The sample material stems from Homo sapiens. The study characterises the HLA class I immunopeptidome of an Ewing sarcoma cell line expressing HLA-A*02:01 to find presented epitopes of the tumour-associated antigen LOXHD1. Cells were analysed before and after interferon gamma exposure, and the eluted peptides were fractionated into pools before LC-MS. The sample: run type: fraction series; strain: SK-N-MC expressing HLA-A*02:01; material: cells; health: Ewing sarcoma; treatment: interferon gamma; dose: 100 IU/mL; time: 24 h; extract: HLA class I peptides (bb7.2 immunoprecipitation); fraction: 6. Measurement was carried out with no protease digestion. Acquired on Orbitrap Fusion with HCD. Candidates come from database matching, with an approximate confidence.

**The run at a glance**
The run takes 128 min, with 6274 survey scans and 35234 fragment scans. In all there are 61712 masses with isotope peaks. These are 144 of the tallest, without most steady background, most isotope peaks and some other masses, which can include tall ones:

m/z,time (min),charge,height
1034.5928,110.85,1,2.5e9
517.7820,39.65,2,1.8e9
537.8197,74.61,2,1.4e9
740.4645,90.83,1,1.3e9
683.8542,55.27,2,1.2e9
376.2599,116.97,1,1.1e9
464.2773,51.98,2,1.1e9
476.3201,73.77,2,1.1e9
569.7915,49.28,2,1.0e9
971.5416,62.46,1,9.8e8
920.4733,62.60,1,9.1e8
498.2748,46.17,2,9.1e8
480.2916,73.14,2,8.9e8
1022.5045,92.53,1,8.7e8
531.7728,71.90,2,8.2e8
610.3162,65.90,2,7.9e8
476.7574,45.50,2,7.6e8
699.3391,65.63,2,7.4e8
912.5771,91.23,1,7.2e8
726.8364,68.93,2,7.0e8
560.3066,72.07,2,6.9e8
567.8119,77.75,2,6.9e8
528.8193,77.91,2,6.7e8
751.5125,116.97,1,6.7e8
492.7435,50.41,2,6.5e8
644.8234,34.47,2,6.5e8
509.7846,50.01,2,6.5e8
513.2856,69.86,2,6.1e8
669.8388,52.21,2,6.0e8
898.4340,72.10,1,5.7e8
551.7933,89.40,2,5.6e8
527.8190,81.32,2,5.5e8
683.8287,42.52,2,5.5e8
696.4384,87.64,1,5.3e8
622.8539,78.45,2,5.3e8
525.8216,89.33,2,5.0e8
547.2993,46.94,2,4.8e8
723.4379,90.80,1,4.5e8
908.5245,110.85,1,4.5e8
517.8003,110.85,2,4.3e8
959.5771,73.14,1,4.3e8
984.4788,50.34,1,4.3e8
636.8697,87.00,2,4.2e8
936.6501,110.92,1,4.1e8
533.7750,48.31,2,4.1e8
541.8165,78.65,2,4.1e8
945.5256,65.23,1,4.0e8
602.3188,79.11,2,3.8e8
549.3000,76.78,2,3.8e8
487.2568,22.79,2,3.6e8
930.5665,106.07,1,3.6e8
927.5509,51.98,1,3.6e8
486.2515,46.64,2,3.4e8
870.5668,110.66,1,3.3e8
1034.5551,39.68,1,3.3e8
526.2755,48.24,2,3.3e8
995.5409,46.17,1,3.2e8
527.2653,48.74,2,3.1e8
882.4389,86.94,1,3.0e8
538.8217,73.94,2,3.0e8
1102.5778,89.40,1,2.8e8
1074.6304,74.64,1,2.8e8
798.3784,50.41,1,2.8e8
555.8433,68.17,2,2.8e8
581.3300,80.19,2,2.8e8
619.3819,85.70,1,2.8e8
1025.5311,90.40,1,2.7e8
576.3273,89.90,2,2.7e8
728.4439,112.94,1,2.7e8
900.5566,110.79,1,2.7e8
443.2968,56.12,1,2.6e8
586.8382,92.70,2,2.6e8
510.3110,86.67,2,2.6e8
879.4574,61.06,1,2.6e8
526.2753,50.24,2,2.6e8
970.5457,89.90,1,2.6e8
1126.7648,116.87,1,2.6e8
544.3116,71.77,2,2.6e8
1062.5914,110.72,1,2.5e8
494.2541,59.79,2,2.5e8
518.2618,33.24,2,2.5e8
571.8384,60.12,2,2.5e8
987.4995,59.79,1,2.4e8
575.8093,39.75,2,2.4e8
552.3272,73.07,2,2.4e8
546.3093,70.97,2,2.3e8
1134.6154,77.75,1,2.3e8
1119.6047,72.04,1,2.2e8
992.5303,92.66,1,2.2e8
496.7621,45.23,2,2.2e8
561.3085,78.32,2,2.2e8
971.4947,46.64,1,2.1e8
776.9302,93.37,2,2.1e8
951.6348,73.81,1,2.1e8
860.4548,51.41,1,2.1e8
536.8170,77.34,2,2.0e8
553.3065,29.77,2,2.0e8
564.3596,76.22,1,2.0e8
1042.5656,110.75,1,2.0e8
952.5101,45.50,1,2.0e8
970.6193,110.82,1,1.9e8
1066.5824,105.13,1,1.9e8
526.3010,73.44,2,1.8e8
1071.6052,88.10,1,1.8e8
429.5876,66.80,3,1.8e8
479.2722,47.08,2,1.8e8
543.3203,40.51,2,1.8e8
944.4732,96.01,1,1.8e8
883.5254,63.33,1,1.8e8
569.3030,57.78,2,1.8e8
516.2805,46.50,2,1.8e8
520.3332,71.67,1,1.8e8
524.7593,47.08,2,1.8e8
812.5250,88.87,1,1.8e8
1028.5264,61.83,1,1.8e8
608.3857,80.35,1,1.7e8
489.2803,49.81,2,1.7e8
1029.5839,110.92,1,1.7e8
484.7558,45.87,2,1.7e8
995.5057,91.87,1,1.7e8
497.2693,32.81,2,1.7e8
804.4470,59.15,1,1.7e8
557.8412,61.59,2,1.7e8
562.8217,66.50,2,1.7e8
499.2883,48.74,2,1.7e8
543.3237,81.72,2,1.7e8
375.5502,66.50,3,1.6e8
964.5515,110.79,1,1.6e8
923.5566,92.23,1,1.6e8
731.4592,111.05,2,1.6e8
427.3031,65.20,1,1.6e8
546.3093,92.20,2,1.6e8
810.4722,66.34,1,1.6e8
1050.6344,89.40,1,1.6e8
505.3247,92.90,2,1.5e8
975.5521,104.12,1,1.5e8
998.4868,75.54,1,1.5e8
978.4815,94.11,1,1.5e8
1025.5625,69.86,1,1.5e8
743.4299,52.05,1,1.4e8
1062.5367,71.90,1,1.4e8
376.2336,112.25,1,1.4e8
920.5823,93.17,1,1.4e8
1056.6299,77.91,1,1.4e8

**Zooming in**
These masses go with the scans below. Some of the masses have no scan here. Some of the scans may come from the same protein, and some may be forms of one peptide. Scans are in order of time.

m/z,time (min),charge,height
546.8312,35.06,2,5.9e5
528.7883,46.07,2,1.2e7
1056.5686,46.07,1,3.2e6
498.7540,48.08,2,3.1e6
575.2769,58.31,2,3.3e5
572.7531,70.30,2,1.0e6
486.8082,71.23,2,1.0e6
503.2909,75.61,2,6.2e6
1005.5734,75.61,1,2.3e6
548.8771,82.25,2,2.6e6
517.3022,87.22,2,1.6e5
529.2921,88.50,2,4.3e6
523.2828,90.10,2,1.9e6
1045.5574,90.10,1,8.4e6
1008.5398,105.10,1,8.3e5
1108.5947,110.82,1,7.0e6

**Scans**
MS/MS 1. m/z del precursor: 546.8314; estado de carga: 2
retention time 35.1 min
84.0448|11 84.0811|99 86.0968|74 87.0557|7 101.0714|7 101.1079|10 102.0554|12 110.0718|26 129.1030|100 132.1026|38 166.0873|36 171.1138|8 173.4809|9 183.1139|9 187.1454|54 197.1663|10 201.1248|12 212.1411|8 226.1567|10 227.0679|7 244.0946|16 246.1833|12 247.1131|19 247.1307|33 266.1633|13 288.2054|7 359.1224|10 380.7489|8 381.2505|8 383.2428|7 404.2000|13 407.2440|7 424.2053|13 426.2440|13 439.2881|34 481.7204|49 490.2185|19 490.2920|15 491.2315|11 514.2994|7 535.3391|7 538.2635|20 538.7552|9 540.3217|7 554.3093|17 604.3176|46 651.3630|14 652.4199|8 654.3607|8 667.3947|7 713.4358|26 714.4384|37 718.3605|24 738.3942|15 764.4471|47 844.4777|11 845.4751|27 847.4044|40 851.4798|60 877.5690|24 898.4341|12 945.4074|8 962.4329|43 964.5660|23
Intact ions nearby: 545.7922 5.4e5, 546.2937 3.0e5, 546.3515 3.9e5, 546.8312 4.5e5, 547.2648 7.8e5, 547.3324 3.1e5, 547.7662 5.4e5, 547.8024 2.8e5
Explained peaks: 132.1026 is y(1) +I; 288.2054 is y(2) +R; 554.3093 is y(4) +HE; 667.3947 is y(5) +L; 764.4471 is y(6) +P; 851.4798 is y(7) +S; 426.2440 is y(7)(2+); 964.5660 is y(8) +L; 101.1079 is a(1); 84.0448 is imm(E-18); 84.0811 is imm(K-17); 86.0968 is imm(L/I); 102.0554 is imm(E); 110.0718 is imm(H)
Match: KLSPLHERI, very high
Protein: Proteasome subunit beta type-9 (PSMB9, P28065)
Likely interfering peptide: KM[Oxidation]QSINEDL/2 at m/z 547.27, with 247.1307 is y(2); 404.2000 is b(3); 490.2185 is y(4); 491.2315 is b(4); 604.3176 is b(5); 718.3605 is b(6); 847.4044 is b(7); 962.4329 is b(8)

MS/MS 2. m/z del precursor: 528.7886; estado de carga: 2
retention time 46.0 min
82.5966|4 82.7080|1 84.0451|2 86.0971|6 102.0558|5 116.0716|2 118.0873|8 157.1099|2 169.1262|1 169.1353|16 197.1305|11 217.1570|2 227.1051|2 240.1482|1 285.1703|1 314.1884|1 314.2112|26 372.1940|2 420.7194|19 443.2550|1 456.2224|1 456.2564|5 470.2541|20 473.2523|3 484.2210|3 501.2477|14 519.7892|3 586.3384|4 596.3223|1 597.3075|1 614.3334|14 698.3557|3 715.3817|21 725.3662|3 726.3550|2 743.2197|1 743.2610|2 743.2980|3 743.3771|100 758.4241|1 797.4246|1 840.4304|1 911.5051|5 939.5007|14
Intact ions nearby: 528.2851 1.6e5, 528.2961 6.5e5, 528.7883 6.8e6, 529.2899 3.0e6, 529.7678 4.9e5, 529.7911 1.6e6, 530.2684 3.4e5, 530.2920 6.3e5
Explained peaks: 118.0873 is y(1) +V; 217.1570 is y(2) +V; 314.2112 is y(3) +P; 443.2550 is y(4) +E; 285.1703 is b(2) +RQ; 501.2477 is b(4) +SE; 614.3334 is b(5) +L; 743.3771 is b(6) +E; 372.1940 is b(6)(2+); 840.4304 is b(7) +P; 420.7194 is b(7)(2+); 939.5007 is b(8) +V; 470.2541 is b(8)(2+); 484.2210 is b(4)-17; 596.3223 is b(5)-18; 597.3075 is b(5)-17; 725.3662 is b(6)-18; 726.3550 is b(6)-17; 473.2523 is a(4); 586.3384 is a(5); 715.3817 is a(6); 911.5051 is a(8); 519.7892 is parent-18(2+); 169.1353 is int(PV-28); 197.1305 is int(PV); 227.1051 is int(EP); 84.0451 is imm(E-18); 86.0971 is imm(L/I); 102.0558 is imm(E)
Match: RQSELEPVV, very high
Protein: Putative E3 ubiquitin-protein ligase UBR7 (UBR7, Q8N806)

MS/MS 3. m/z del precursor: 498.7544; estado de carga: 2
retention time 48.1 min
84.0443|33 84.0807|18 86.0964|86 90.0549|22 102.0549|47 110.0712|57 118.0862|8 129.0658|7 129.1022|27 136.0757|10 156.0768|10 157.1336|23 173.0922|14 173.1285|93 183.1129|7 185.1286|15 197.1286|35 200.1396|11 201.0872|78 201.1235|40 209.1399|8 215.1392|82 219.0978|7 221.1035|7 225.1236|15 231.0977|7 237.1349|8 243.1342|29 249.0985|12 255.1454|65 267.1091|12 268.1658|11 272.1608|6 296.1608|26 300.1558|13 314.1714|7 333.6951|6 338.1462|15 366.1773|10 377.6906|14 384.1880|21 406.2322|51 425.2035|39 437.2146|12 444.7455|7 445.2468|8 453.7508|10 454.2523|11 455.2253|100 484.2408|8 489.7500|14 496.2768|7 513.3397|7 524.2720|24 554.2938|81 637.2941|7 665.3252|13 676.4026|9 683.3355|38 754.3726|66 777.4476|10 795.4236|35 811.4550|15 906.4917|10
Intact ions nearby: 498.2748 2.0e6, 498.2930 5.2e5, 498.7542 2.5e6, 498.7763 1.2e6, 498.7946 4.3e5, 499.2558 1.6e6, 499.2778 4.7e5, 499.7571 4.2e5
Explained peaks: 118.0862 is y(1) +V; 255.1454 is y(2) +H; 384.1880 is y(3) +E; 455.2253 is y(4) +A; 554.2938 is y(5) +V; 683.3355 is y(6) +E; 754.3726 is y(7) +A; 377.6906 is y(7)(2+); 243.1342 is b(2) +EL; 314.1714 is b(3) +A; 237.1349 is y(2)-18; 366.1773 is y(3)-18; 437.2146 is y(4)-18; 665.3252 is y(6)-18; 225.1236 is b(2)-18; 296.1608 is b(3)-18; 425.2035 is b(4)-18; 524.2720 is b(5)-18; 102.0549 is a(1); 215.1392 is a(2); 489.7500 is parent-18(2+); 157.1336 is int(LA-28); 173.0922 is int(AE-28); 185.1286 is int(LA); 201.0872 is int(AE); 249.0985 is int(EH-18); 267.1091 is int(EH); 300.1558 is int(AEV); 338.1462 is int(AEH); 84.0443 is imm(E-18); 86.0964 is imm(L/I); 110.0712 is imm(H)
Match: ELAEVAEHV, very high
Protein: Geminin (GMNN, O75496)
Likely interfering peptide: SLAKIYTEA/2 at m/z 498.27, with 90.0549 is y(1); 201.1235 is b(2); 219.0978 is y(2); 272.1608 is b(3); 513.3397 is b(5); 676.4026 is b(6); 777.4476 is b(7); 795.4236 is y(7); 906.4917 is b(8)

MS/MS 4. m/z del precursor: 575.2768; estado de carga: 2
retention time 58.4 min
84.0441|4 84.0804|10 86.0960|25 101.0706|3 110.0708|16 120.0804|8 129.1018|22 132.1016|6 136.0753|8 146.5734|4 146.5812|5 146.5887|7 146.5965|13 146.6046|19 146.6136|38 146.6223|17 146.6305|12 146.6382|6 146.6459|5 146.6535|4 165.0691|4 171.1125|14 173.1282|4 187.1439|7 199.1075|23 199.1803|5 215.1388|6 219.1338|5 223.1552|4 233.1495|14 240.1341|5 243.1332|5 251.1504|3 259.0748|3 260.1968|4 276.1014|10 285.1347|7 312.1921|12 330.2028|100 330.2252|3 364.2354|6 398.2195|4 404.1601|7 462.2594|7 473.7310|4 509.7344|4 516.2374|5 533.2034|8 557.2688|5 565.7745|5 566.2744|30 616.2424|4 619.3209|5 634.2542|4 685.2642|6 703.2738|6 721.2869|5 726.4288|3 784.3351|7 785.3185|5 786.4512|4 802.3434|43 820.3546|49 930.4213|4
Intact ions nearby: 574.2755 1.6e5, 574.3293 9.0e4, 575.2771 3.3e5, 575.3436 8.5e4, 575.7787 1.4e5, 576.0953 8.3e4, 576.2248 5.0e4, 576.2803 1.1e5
Explained peaks: 132.1016 is y(1) +L; 233.1495 is y(2) +T; 330.2028 is y(3) +P; 276.1014 is b(2) +M[Oxidation]Q; 404.1601 is b(3) +Q; 533.2034 is b(4) +E; 634.2542 is b(5) +T; 721.2869 is b(6) +S; 820.3546 is b(7) +V; 215.1388 is y(2)-18; 312.1921 is y(3)-18; 259.0748 is b(2)-17; 616.2424 is b(5)-18; 703.2738 is b(6)-18; 802.3434 is b(7)-18; 566.2744 is parent-18(2+); 171.1125 is int(PT-28); 199.1075 is int(PT); 84.0441 is imm(E-18); 86.0960 is imm(L/I); 101.0706 is imm(Q)
Match: M[Oxidation]QQETSVPTL, very high
Protein: FMR1-interacting protein NUFIP2 (NUFIP2, Q7Z417)

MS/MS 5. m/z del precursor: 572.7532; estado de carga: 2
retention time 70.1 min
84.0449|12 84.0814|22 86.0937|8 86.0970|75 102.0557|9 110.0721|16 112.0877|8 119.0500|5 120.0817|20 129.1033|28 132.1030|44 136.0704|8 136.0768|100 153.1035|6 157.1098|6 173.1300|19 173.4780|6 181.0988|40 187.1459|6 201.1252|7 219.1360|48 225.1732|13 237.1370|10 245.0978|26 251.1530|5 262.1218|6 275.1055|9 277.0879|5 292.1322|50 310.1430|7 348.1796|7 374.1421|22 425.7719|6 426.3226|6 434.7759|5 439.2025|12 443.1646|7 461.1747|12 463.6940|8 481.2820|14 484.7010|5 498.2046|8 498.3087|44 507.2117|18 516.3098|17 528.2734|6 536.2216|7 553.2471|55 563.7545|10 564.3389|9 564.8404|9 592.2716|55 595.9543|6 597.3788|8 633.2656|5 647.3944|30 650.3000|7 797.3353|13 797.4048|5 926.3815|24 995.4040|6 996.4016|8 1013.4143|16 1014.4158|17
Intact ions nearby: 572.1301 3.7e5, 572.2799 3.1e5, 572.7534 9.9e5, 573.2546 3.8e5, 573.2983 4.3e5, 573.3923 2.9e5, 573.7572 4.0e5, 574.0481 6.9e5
Explained peaks: 132.1030 is y(1) +I; 219.1360 is y(2) +S; 348.1796 is y(3) +E; 592.2716 is y(5) +PM[Oxidation]; 292.1322 is b(2) +YQ; 439.2025 is b(3) +F; 553.2471 is b(4) +N; 650.3000 is b(5) +P; 797.3353 is b(6) +M[Oxidation]; 926.3815 is b(7) +E; 1013.4143 is b(8) +S; 201.1252 is y(2)-18; 528.2734 is y(5)-64; 275.1055 is b(2)-17; 536.2216 is b(4)-17; 995.4040 is b(8)-18; 563.7545 is parent-18(2+); 245.0978 is int(PM[Oxidation]); 262.1218 is int(FN); 277.0879 is int(M[Oxidation]E); 374.1421 is int(PM[Oxidation]E); 461.1747 is int(PM[Oxidation]ES); 84.0449 is imm(E-18); 86.0970 is imm(L/I); 102.0557 is imm(E); 120.0817 is imm(F); 136.0768 is imm(Y); 1014.4158 is b(8) 13C
Match: YQFNPM[Oxidation]ESI, very high
Protein: Interferon-induced protein 44 (IFI44, Q8TCB0)

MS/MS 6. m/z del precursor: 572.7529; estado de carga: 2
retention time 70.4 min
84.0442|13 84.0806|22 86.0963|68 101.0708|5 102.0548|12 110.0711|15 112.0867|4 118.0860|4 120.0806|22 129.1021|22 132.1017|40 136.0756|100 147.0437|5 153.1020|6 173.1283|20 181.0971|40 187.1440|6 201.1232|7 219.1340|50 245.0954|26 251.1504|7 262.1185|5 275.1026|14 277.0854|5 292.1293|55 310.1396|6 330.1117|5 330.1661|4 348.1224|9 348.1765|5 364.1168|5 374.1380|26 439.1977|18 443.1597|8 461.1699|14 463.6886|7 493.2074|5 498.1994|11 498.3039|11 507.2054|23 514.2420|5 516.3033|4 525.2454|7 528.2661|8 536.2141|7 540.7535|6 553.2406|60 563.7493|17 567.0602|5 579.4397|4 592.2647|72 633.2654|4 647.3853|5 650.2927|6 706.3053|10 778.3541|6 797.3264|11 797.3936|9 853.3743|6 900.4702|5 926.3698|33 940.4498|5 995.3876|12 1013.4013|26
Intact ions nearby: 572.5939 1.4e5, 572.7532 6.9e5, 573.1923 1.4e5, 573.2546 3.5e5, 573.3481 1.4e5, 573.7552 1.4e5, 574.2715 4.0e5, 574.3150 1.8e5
Same precursor as scan 5 and at about the same time. Recurring here: scan 5's b(5), b(6), b(7), b(8), y(1), y(2), y(3) and y(5).
Explained peaks: 132.1017 is y(1) +I; 219.1340 is y(2) +S; 348.1765 is y(3) +E; 592.2647 is y(5) +PM[Oxidation]; 706.3053 is y(6) +N; 853.3743 is y(7) +F; 292.1293 is b(2) +YQ; 439.1977 is b(3) +F; 553.2406 is b(4) +N; 650.2927 is b(5) +P; 797.3264 is b(6) +M[Oxidation]; 926.3698 is b(7) +E; 1013.4013 is b(8) +S; 201.1232 is y(2)-18; 330.1661 is y(3)-18; 528.2661 is y(5)-64; 275.1026 is b(2)-17; 536.2141 is b(4)-17; 633.2654 is b(5)-17; 995.3876 is b(8)-18; 525.2454 is a(4); 540.7535 is parent-64(2+); 563.7493 is parent-18(2+); 245.0954 is int(PM[Oxidation]); 262.1185 is int(FN); 277.0854 is int(M[Oxidation]E); 364.1168 is int(M[Oxidation]ES); 374.1380 is int(PM[Oxidation]E); 461.1699 is int(PM[Oxidation]ES); 84.0442 is imm(E-18); 86.0963 is imm(L/I); 101.0708 is imm(Q); 102.0548 is imm(E); 120.0806 is imm(F); 136.0756 is imm(Y)
Match: YQFNPM[Oxidation]ESI, very high
Protein: Interferon-induced protein 44 (IFI44, Q8TCB0)

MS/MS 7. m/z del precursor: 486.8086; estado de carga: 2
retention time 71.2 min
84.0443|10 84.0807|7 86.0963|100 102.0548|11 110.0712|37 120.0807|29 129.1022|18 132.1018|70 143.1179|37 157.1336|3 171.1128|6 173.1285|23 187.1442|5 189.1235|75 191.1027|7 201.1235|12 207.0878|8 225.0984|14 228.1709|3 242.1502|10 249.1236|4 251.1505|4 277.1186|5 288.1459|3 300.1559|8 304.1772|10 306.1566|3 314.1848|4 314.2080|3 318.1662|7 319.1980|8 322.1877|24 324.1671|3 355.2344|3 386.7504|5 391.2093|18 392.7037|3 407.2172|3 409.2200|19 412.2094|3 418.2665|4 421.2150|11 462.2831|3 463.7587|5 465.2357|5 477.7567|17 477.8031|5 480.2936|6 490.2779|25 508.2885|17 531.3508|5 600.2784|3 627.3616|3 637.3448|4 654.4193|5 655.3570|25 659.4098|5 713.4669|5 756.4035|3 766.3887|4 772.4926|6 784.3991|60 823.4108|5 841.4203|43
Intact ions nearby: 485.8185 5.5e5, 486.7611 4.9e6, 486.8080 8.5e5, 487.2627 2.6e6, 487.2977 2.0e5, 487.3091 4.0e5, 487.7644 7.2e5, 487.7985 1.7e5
Explained peaks: 191.1027 is y(2) +TA; 319.1980 is y(3) +K; 418.2665 is y(4) +V; 531.3508 is y(5) +L; 659.4098 is y(6) +Q; 772.4926 is y(7) +L; 386.7504 is y(7)(2+); 201.1235 is b(2) +SL; 314.2080 is b(3) +L; 654.4193 is b(6) +QLV; 173.1285 is a(2); 477.8031 is parent-18(2+); 355.2344 is int(LLQ); 84.0443 is imm(Q-17); 84.0807 is imm(K-17); 86.0963 is imm(L/I)
Match: SLLQLVKTA, very high
Protein: Ubinuclein-1 (UBN1, Q9NPG3)
Likely interfering peptide: ALHSVFEGL/2 at m/z 486.76, with 132.1018 is y(1); 189.1235 is y(2); 318.1662 is y(3); 322.1877 is b(3); 409.2200 is b(4); 465.2357 is y(4); 508.2885 is b(5); 655.3570 is b(6); 784.3991 is b(7); 841.4203 is b(8)

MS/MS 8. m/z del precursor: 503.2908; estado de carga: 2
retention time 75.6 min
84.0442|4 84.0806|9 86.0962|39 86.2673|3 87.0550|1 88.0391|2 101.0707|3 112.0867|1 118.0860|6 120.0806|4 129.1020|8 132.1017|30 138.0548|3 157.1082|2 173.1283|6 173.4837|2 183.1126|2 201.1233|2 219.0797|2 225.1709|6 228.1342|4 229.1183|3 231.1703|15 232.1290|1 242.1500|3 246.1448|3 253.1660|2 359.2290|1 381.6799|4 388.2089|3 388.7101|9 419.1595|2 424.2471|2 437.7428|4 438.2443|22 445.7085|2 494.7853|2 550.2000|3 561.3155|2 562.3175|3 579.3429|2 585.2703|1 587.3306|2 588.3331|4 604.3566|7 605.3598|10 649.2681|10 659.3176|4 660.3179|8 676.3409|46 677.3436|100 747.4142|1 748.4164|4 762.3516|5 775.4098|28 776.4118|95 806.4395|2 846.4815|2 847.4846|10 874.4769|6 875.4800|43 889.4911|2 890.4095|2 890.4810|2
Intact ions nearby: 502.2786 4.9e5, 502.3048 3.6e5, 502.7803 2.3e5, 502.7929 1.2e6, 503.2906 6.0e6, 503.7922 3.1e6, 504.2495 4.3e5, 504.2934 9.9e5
Explained peaks: 132.1017 is y(1) +L; 231.1703 is y(2) +V; 561.3155 is b(5); 676.3409 is b(6) +D; 775.4098 is b(7) +V; 388.2089 is b(7)(2+); 874.4769 is b(8) +V; 437.7428 is b(8)(2+); 253.1660 is b(2)-17; 659.3176 is b(6)-17; 747.4142 is a(7); 846.4815 is a(8); 86.0962 is imm(L/I); 88.0391 is imm(D); 112.0867 is imm(R-17); 120.0806 is imm(F)
Match: RLFSGDVVL, very high
Protein: Carbonyl reductase [NADPH] 1 (CBR1, P16152)
Likely interfering peptide: AM[Oxidation]AEMVLQV/2 at m/z 504.25, with 118.0860 is y(1); 219.0797 is b(2); 246.1448 is y(2); 359.2290 is y(3); 419.1595 is b(4); 550.2000 is b(5); 649.2681 is b(6); 762.3516 is b(7); 890.4095 is b(8)

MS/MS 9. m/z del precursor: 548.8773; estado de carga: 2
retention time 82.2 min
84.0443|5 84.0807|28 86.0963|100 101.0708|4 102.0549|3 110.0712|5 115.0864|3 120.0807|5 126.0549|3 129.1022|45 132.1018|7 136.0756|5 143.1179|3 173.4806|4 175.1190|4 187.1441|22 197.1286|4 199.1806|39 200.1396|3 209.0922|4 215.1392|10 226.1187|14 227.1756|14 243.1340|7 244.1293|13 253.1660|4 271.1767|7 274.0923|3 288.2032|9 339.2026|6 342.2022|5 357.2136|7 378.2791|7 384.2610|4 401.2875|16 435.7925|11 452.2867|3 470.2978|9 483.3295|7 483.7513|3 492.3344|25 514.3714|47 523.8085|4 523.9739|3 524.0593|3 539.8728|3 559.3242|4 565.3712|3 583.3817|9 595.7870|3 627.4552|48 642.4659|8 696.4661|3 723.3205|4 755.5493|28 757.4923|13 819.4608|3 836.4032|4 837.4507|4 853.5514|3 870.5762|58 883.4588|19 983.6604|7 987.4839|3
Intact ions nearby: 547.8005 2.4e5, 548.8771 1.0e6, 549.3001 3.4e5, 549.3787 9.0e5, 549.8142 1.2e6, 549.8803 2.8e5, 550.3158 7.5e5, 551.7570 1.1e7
Explained peaks: 132.1018 is y(1) +L; 288.2032 is y(2) +R; 401.2875 is y(3) +I; 514.3714 is y(4) +L; 627.4552 is y(5) +L; 755.5493 is y(6) +K; 378.2791 is y(6)(2+); 870.5762 is y(7) +D; 435.7925 is y(7)(2+); 983.6604 is y(8) +L; 492.3344 is y(8)(2+); 227.1756 is b(2) +LL; 342.2022 is b(3) +D; 470.2978 is b(4) +K; 583.3817 is b(5) +L; 696.4661 is b(6) +L; 483.3295 is b(8)(2+) +IR; 271.1767 is y(2)-17; 384.2610 is y(3)-17; 853.5514 is y(7)-17; 452.2867 is b(4)-18; 565.3712 is b(5)-18; 199.1806 is a(2); 539.8728 is parent-18(2+); 244.1293 is int(DK); 357.2136 is int(LDK); 84.0807 is imm(K-17); 86.0963 is imm(L/I)
Match: LLDKLLIRL, very high
Protein: Chromodomain-helicase-DNA-binding protein 1 (CHD1, O14646)

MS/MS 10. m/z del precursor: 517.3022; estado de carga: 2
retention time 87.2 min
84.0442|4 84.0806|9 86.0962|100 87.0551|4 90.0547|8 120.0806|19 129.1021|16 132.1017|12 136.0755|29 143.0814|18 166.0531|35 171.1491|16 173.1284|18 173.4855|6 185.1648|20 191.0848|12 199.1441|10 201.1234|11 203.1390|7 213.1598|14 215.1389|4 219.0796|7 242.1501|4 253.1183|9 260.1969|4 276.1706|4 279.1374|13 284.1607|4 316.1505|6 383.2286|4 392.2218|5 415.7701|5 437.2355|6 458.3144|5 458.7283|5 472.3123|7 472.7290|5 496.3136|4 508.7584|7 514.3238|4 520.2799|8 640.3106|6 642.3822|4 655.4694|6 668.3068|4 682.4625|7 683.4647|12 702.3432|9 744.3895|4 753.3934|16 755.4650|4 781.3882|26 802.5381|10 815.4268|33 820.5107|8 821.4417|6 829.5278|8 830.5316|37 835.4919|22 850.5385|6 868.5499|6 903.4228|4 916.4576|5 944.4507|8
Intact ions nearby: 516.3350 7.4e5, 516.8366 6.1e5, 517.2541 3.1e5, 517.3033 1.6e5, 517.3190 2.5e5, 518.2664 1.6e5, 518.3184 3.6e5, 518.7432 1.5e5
Explained peaks: 166.0531 is y(1) +M[Oxidation]; 279.1374 is y(2) +L; 392.2218 is y(3) +L; 520.2799 is y(4) +Q; 821.4417 is y(7) +TSI; 213.1598 is b(2) +VL; 514.3238 is b(5) +TSI; 642.3822 is b(6) +Q; 755.4650 is b(7) +L; 868.5499 is b(8) +L; 215.1389 is y(2)-64; 383.2286 is b(4)-18; 496.3136 is b(5)-18; 850.5385 is b(8)-18; 185.1648 is a(2); 84.0442 is imm(Q-17); 86.0962 is imm(L/I)
Match: VLTSIQLLM[Oxidation], very high
Protein: Ubiquitin-conjugating enzyme E2 T (UBE2T, Q9NPD8)

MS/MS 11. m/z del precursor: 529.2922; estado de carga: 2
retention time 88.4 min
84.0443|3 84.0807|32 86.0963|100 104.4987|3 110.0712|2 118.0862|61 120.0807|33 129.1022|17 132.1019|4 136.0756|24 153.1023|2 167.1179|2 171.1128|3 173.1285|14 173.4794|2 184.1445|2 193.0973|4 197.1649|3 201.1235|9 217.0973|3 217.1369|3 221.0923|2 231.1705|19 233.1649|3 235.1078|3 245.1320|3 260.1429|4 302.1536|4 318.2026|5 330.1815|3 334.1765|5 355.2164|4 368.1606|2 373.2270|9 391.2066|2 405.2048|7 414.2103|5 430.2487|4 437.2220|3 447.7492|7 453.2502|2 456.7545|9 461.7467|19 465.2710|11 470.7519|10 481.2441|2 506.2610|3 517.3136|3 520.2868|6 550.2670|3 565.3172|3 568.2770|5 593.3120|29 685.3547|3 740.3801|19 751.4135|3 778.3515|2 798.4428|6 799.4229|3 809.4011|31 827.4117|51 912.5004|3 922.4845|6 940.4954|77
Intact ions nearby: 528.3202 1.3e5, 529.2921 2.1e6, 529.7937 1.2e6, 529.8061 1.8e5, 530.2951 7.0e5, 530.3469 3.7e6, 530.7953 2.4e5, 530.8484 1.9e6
Explained peaks: 118.0862 is y(1) +V; 231.1705 is y(2) +L; 318.2026 is y(3) +S; 465.2710 is y(4) +F; 685.3547 is y(6) +GY; 798.4428 is y(7) +L; 260.1429 is b(2) +KM; 373.2270 is b(3) +L; 430.2487 is b(4) +G; 593.3120 is b(5) +Y; 740.3801 is b(6) +F; 827.4117 is b(7) +S; 414.2103 is b(7)(2+); 940.4954 is b(8) +L; 470.7519 is b(8)(2+); 355.2164 is b(3)-18; 809.4011 is b(7)-18; 405.2048 is b(7)-18(2+); 922.4845 is b(8)-18; 461.7467 is b(8)-18(2+); 565.3172 is a(5); 799.4229 is a(7); 912.5004 is a(8); 520.2868 is parent-18(2+); 171.1128 is int(LG); 173.1285 is int(SL-28); 193.0973 is int(GY-28); 201.1235 is int(SL); 217.0973 is int(FS-18); 217.1369 is int(ML-28); 221.0923 is int(GY); 235.1078 is int(FS); 245.1320 is int(ML); 302.1536 is int(MLG); 334.1765 is int(LGY); 368.1606 is int(GYF); 481.2441 is int(LGYF); 84.0807 is imm(K-17); 86.0963 is imm(L/I); 120.0807 is imm(F); 136.0756 is imm(Y)
Match: KMLGYFSLV, very high
Protein: Eukaryotic translation initiation factor 3 subunit L (EIF3L, Q9Y262)

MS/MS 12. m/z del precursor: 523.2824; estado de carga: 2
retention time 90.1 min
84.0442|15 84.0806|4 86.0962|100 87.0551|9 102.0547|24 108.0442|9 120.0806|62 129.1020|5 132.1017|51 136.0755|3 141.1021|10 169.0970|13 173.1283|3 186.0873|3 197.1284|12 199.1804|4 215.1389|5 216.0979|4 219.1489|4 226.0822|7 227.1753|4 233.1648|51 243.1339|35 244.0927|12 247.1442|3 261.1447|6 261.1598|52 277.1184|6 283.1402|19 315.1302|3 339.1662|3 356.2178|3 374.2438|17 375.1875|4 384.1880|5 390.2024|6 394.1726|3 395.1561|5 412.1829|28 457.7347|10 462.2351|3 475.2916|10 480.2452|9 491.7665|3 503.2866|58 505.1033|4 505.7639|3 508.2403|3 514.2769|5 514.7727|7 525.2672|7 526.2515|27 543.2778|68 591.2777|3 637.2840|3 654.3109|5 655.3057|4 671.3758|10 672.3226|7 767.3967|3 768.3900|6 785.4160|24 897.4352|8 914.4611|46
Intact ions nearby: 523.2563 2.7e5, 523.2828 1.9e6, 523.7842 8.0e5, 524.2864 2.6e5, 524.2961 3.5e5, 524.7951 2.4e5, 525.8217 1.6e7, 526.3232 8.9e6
Explained peaks: 132.1017 is y(1) +I; 261.1447 is y(2) +E; 375.1875 is y(3) +N; 543.2778 is y(5) +PA; 672.3226 is y(6) +E; 261.1598 is b(2) +FL; 374.2438 is b(3) +L; 503.2866 is b(4) +E; 671.3758 is b(6) +PA; 785.4160 is b(7) +N; 914.4611 is b(8) +E; 243.1339 is y(2)-18; 525.2672 is y(5)-18; 526.2515 is y(5)-17; 654.3109 is y(6)-18; 768.3900 is b(7)-17; 897.4352 is b(8)-17; 233.1648 is a(2); 475.2916 is a(4); 514.2769 is parent-18(2+); 514.7727 is parent-17(2+); 141.1021 is int(PA-28); 169.0970 is int(PA); 186.0873 is int(AN); 199.1804 is int(LL-28); 216.0979 is int(NE-28); 226.0822 is int(NE-18); 227.1753 is int(LL); 244.0927 is int(NE); 283.1402 is int(PAN); 315.1302 is int(ANE); 356.2178 is int(LLE); 412.1829 is int(EPAN); 84.0442 is imm(E-18); 86.0962 is imm(L/I); 87.0551 is imm(N); 102.0547 is imm(E); 120.0806 is imm(F)
Match: FLLEPANEI, very high
Protein: Ral GTPase-activating protein subunit alpha-1 (RALGAPA1, Q6GYQ0)

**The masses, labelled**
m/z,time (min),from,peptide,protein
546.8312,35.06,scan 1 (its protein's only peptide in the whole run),KLSPLHERI,PSMB9 (rests on one peptide)
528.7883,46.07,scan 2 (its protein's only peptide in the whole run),RQSELEPVV,UBR7 (rests on one peptide)
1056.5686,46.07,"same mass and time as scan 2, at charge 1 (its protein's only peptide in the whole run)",RQSELEPVV,UBR7 (rests on one peptide)
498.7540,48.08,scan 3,ELAEVAEHV,GMNN
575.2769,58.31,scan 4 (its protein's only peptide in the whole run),M[Oxidation]QQETSVPTL,NUFIP2 (rests on one peptide)
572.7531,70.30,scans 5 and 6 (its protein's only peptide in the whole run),YQFNPM[Oxidation]ESI,IFI44 (rests on one peptide)
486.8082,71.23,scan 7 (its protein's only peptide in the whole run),SLLQLVKTA,UBN1 (rests on one peptide)
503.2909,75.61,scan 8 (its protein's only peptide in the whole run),RLFSGDVVL,CBR1 (rests on one peptide)
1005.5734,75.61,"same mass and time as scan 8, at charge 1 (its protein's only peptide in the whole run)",RLFSGDVVL,CBR1 (rests on one peptide)
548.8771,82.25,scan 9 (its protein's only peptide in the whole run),LLDKLLIRL,CHD1 (rests on one peptide)
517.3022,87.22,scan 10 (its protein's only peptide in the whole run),VLTSIQLLM[Oxidation],UBE2T (rests on one peptide)
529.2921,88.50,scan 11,KMLGYFSLV,EIF3L
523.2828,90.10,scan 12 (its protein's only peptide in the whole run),FLLEPANEI,RALGAPA1 (rests on one peptide)
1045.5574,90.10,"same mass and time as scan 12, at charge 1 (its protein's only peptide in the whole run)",FLLEPANEI,RALGAPA1 (rests on one peptide)
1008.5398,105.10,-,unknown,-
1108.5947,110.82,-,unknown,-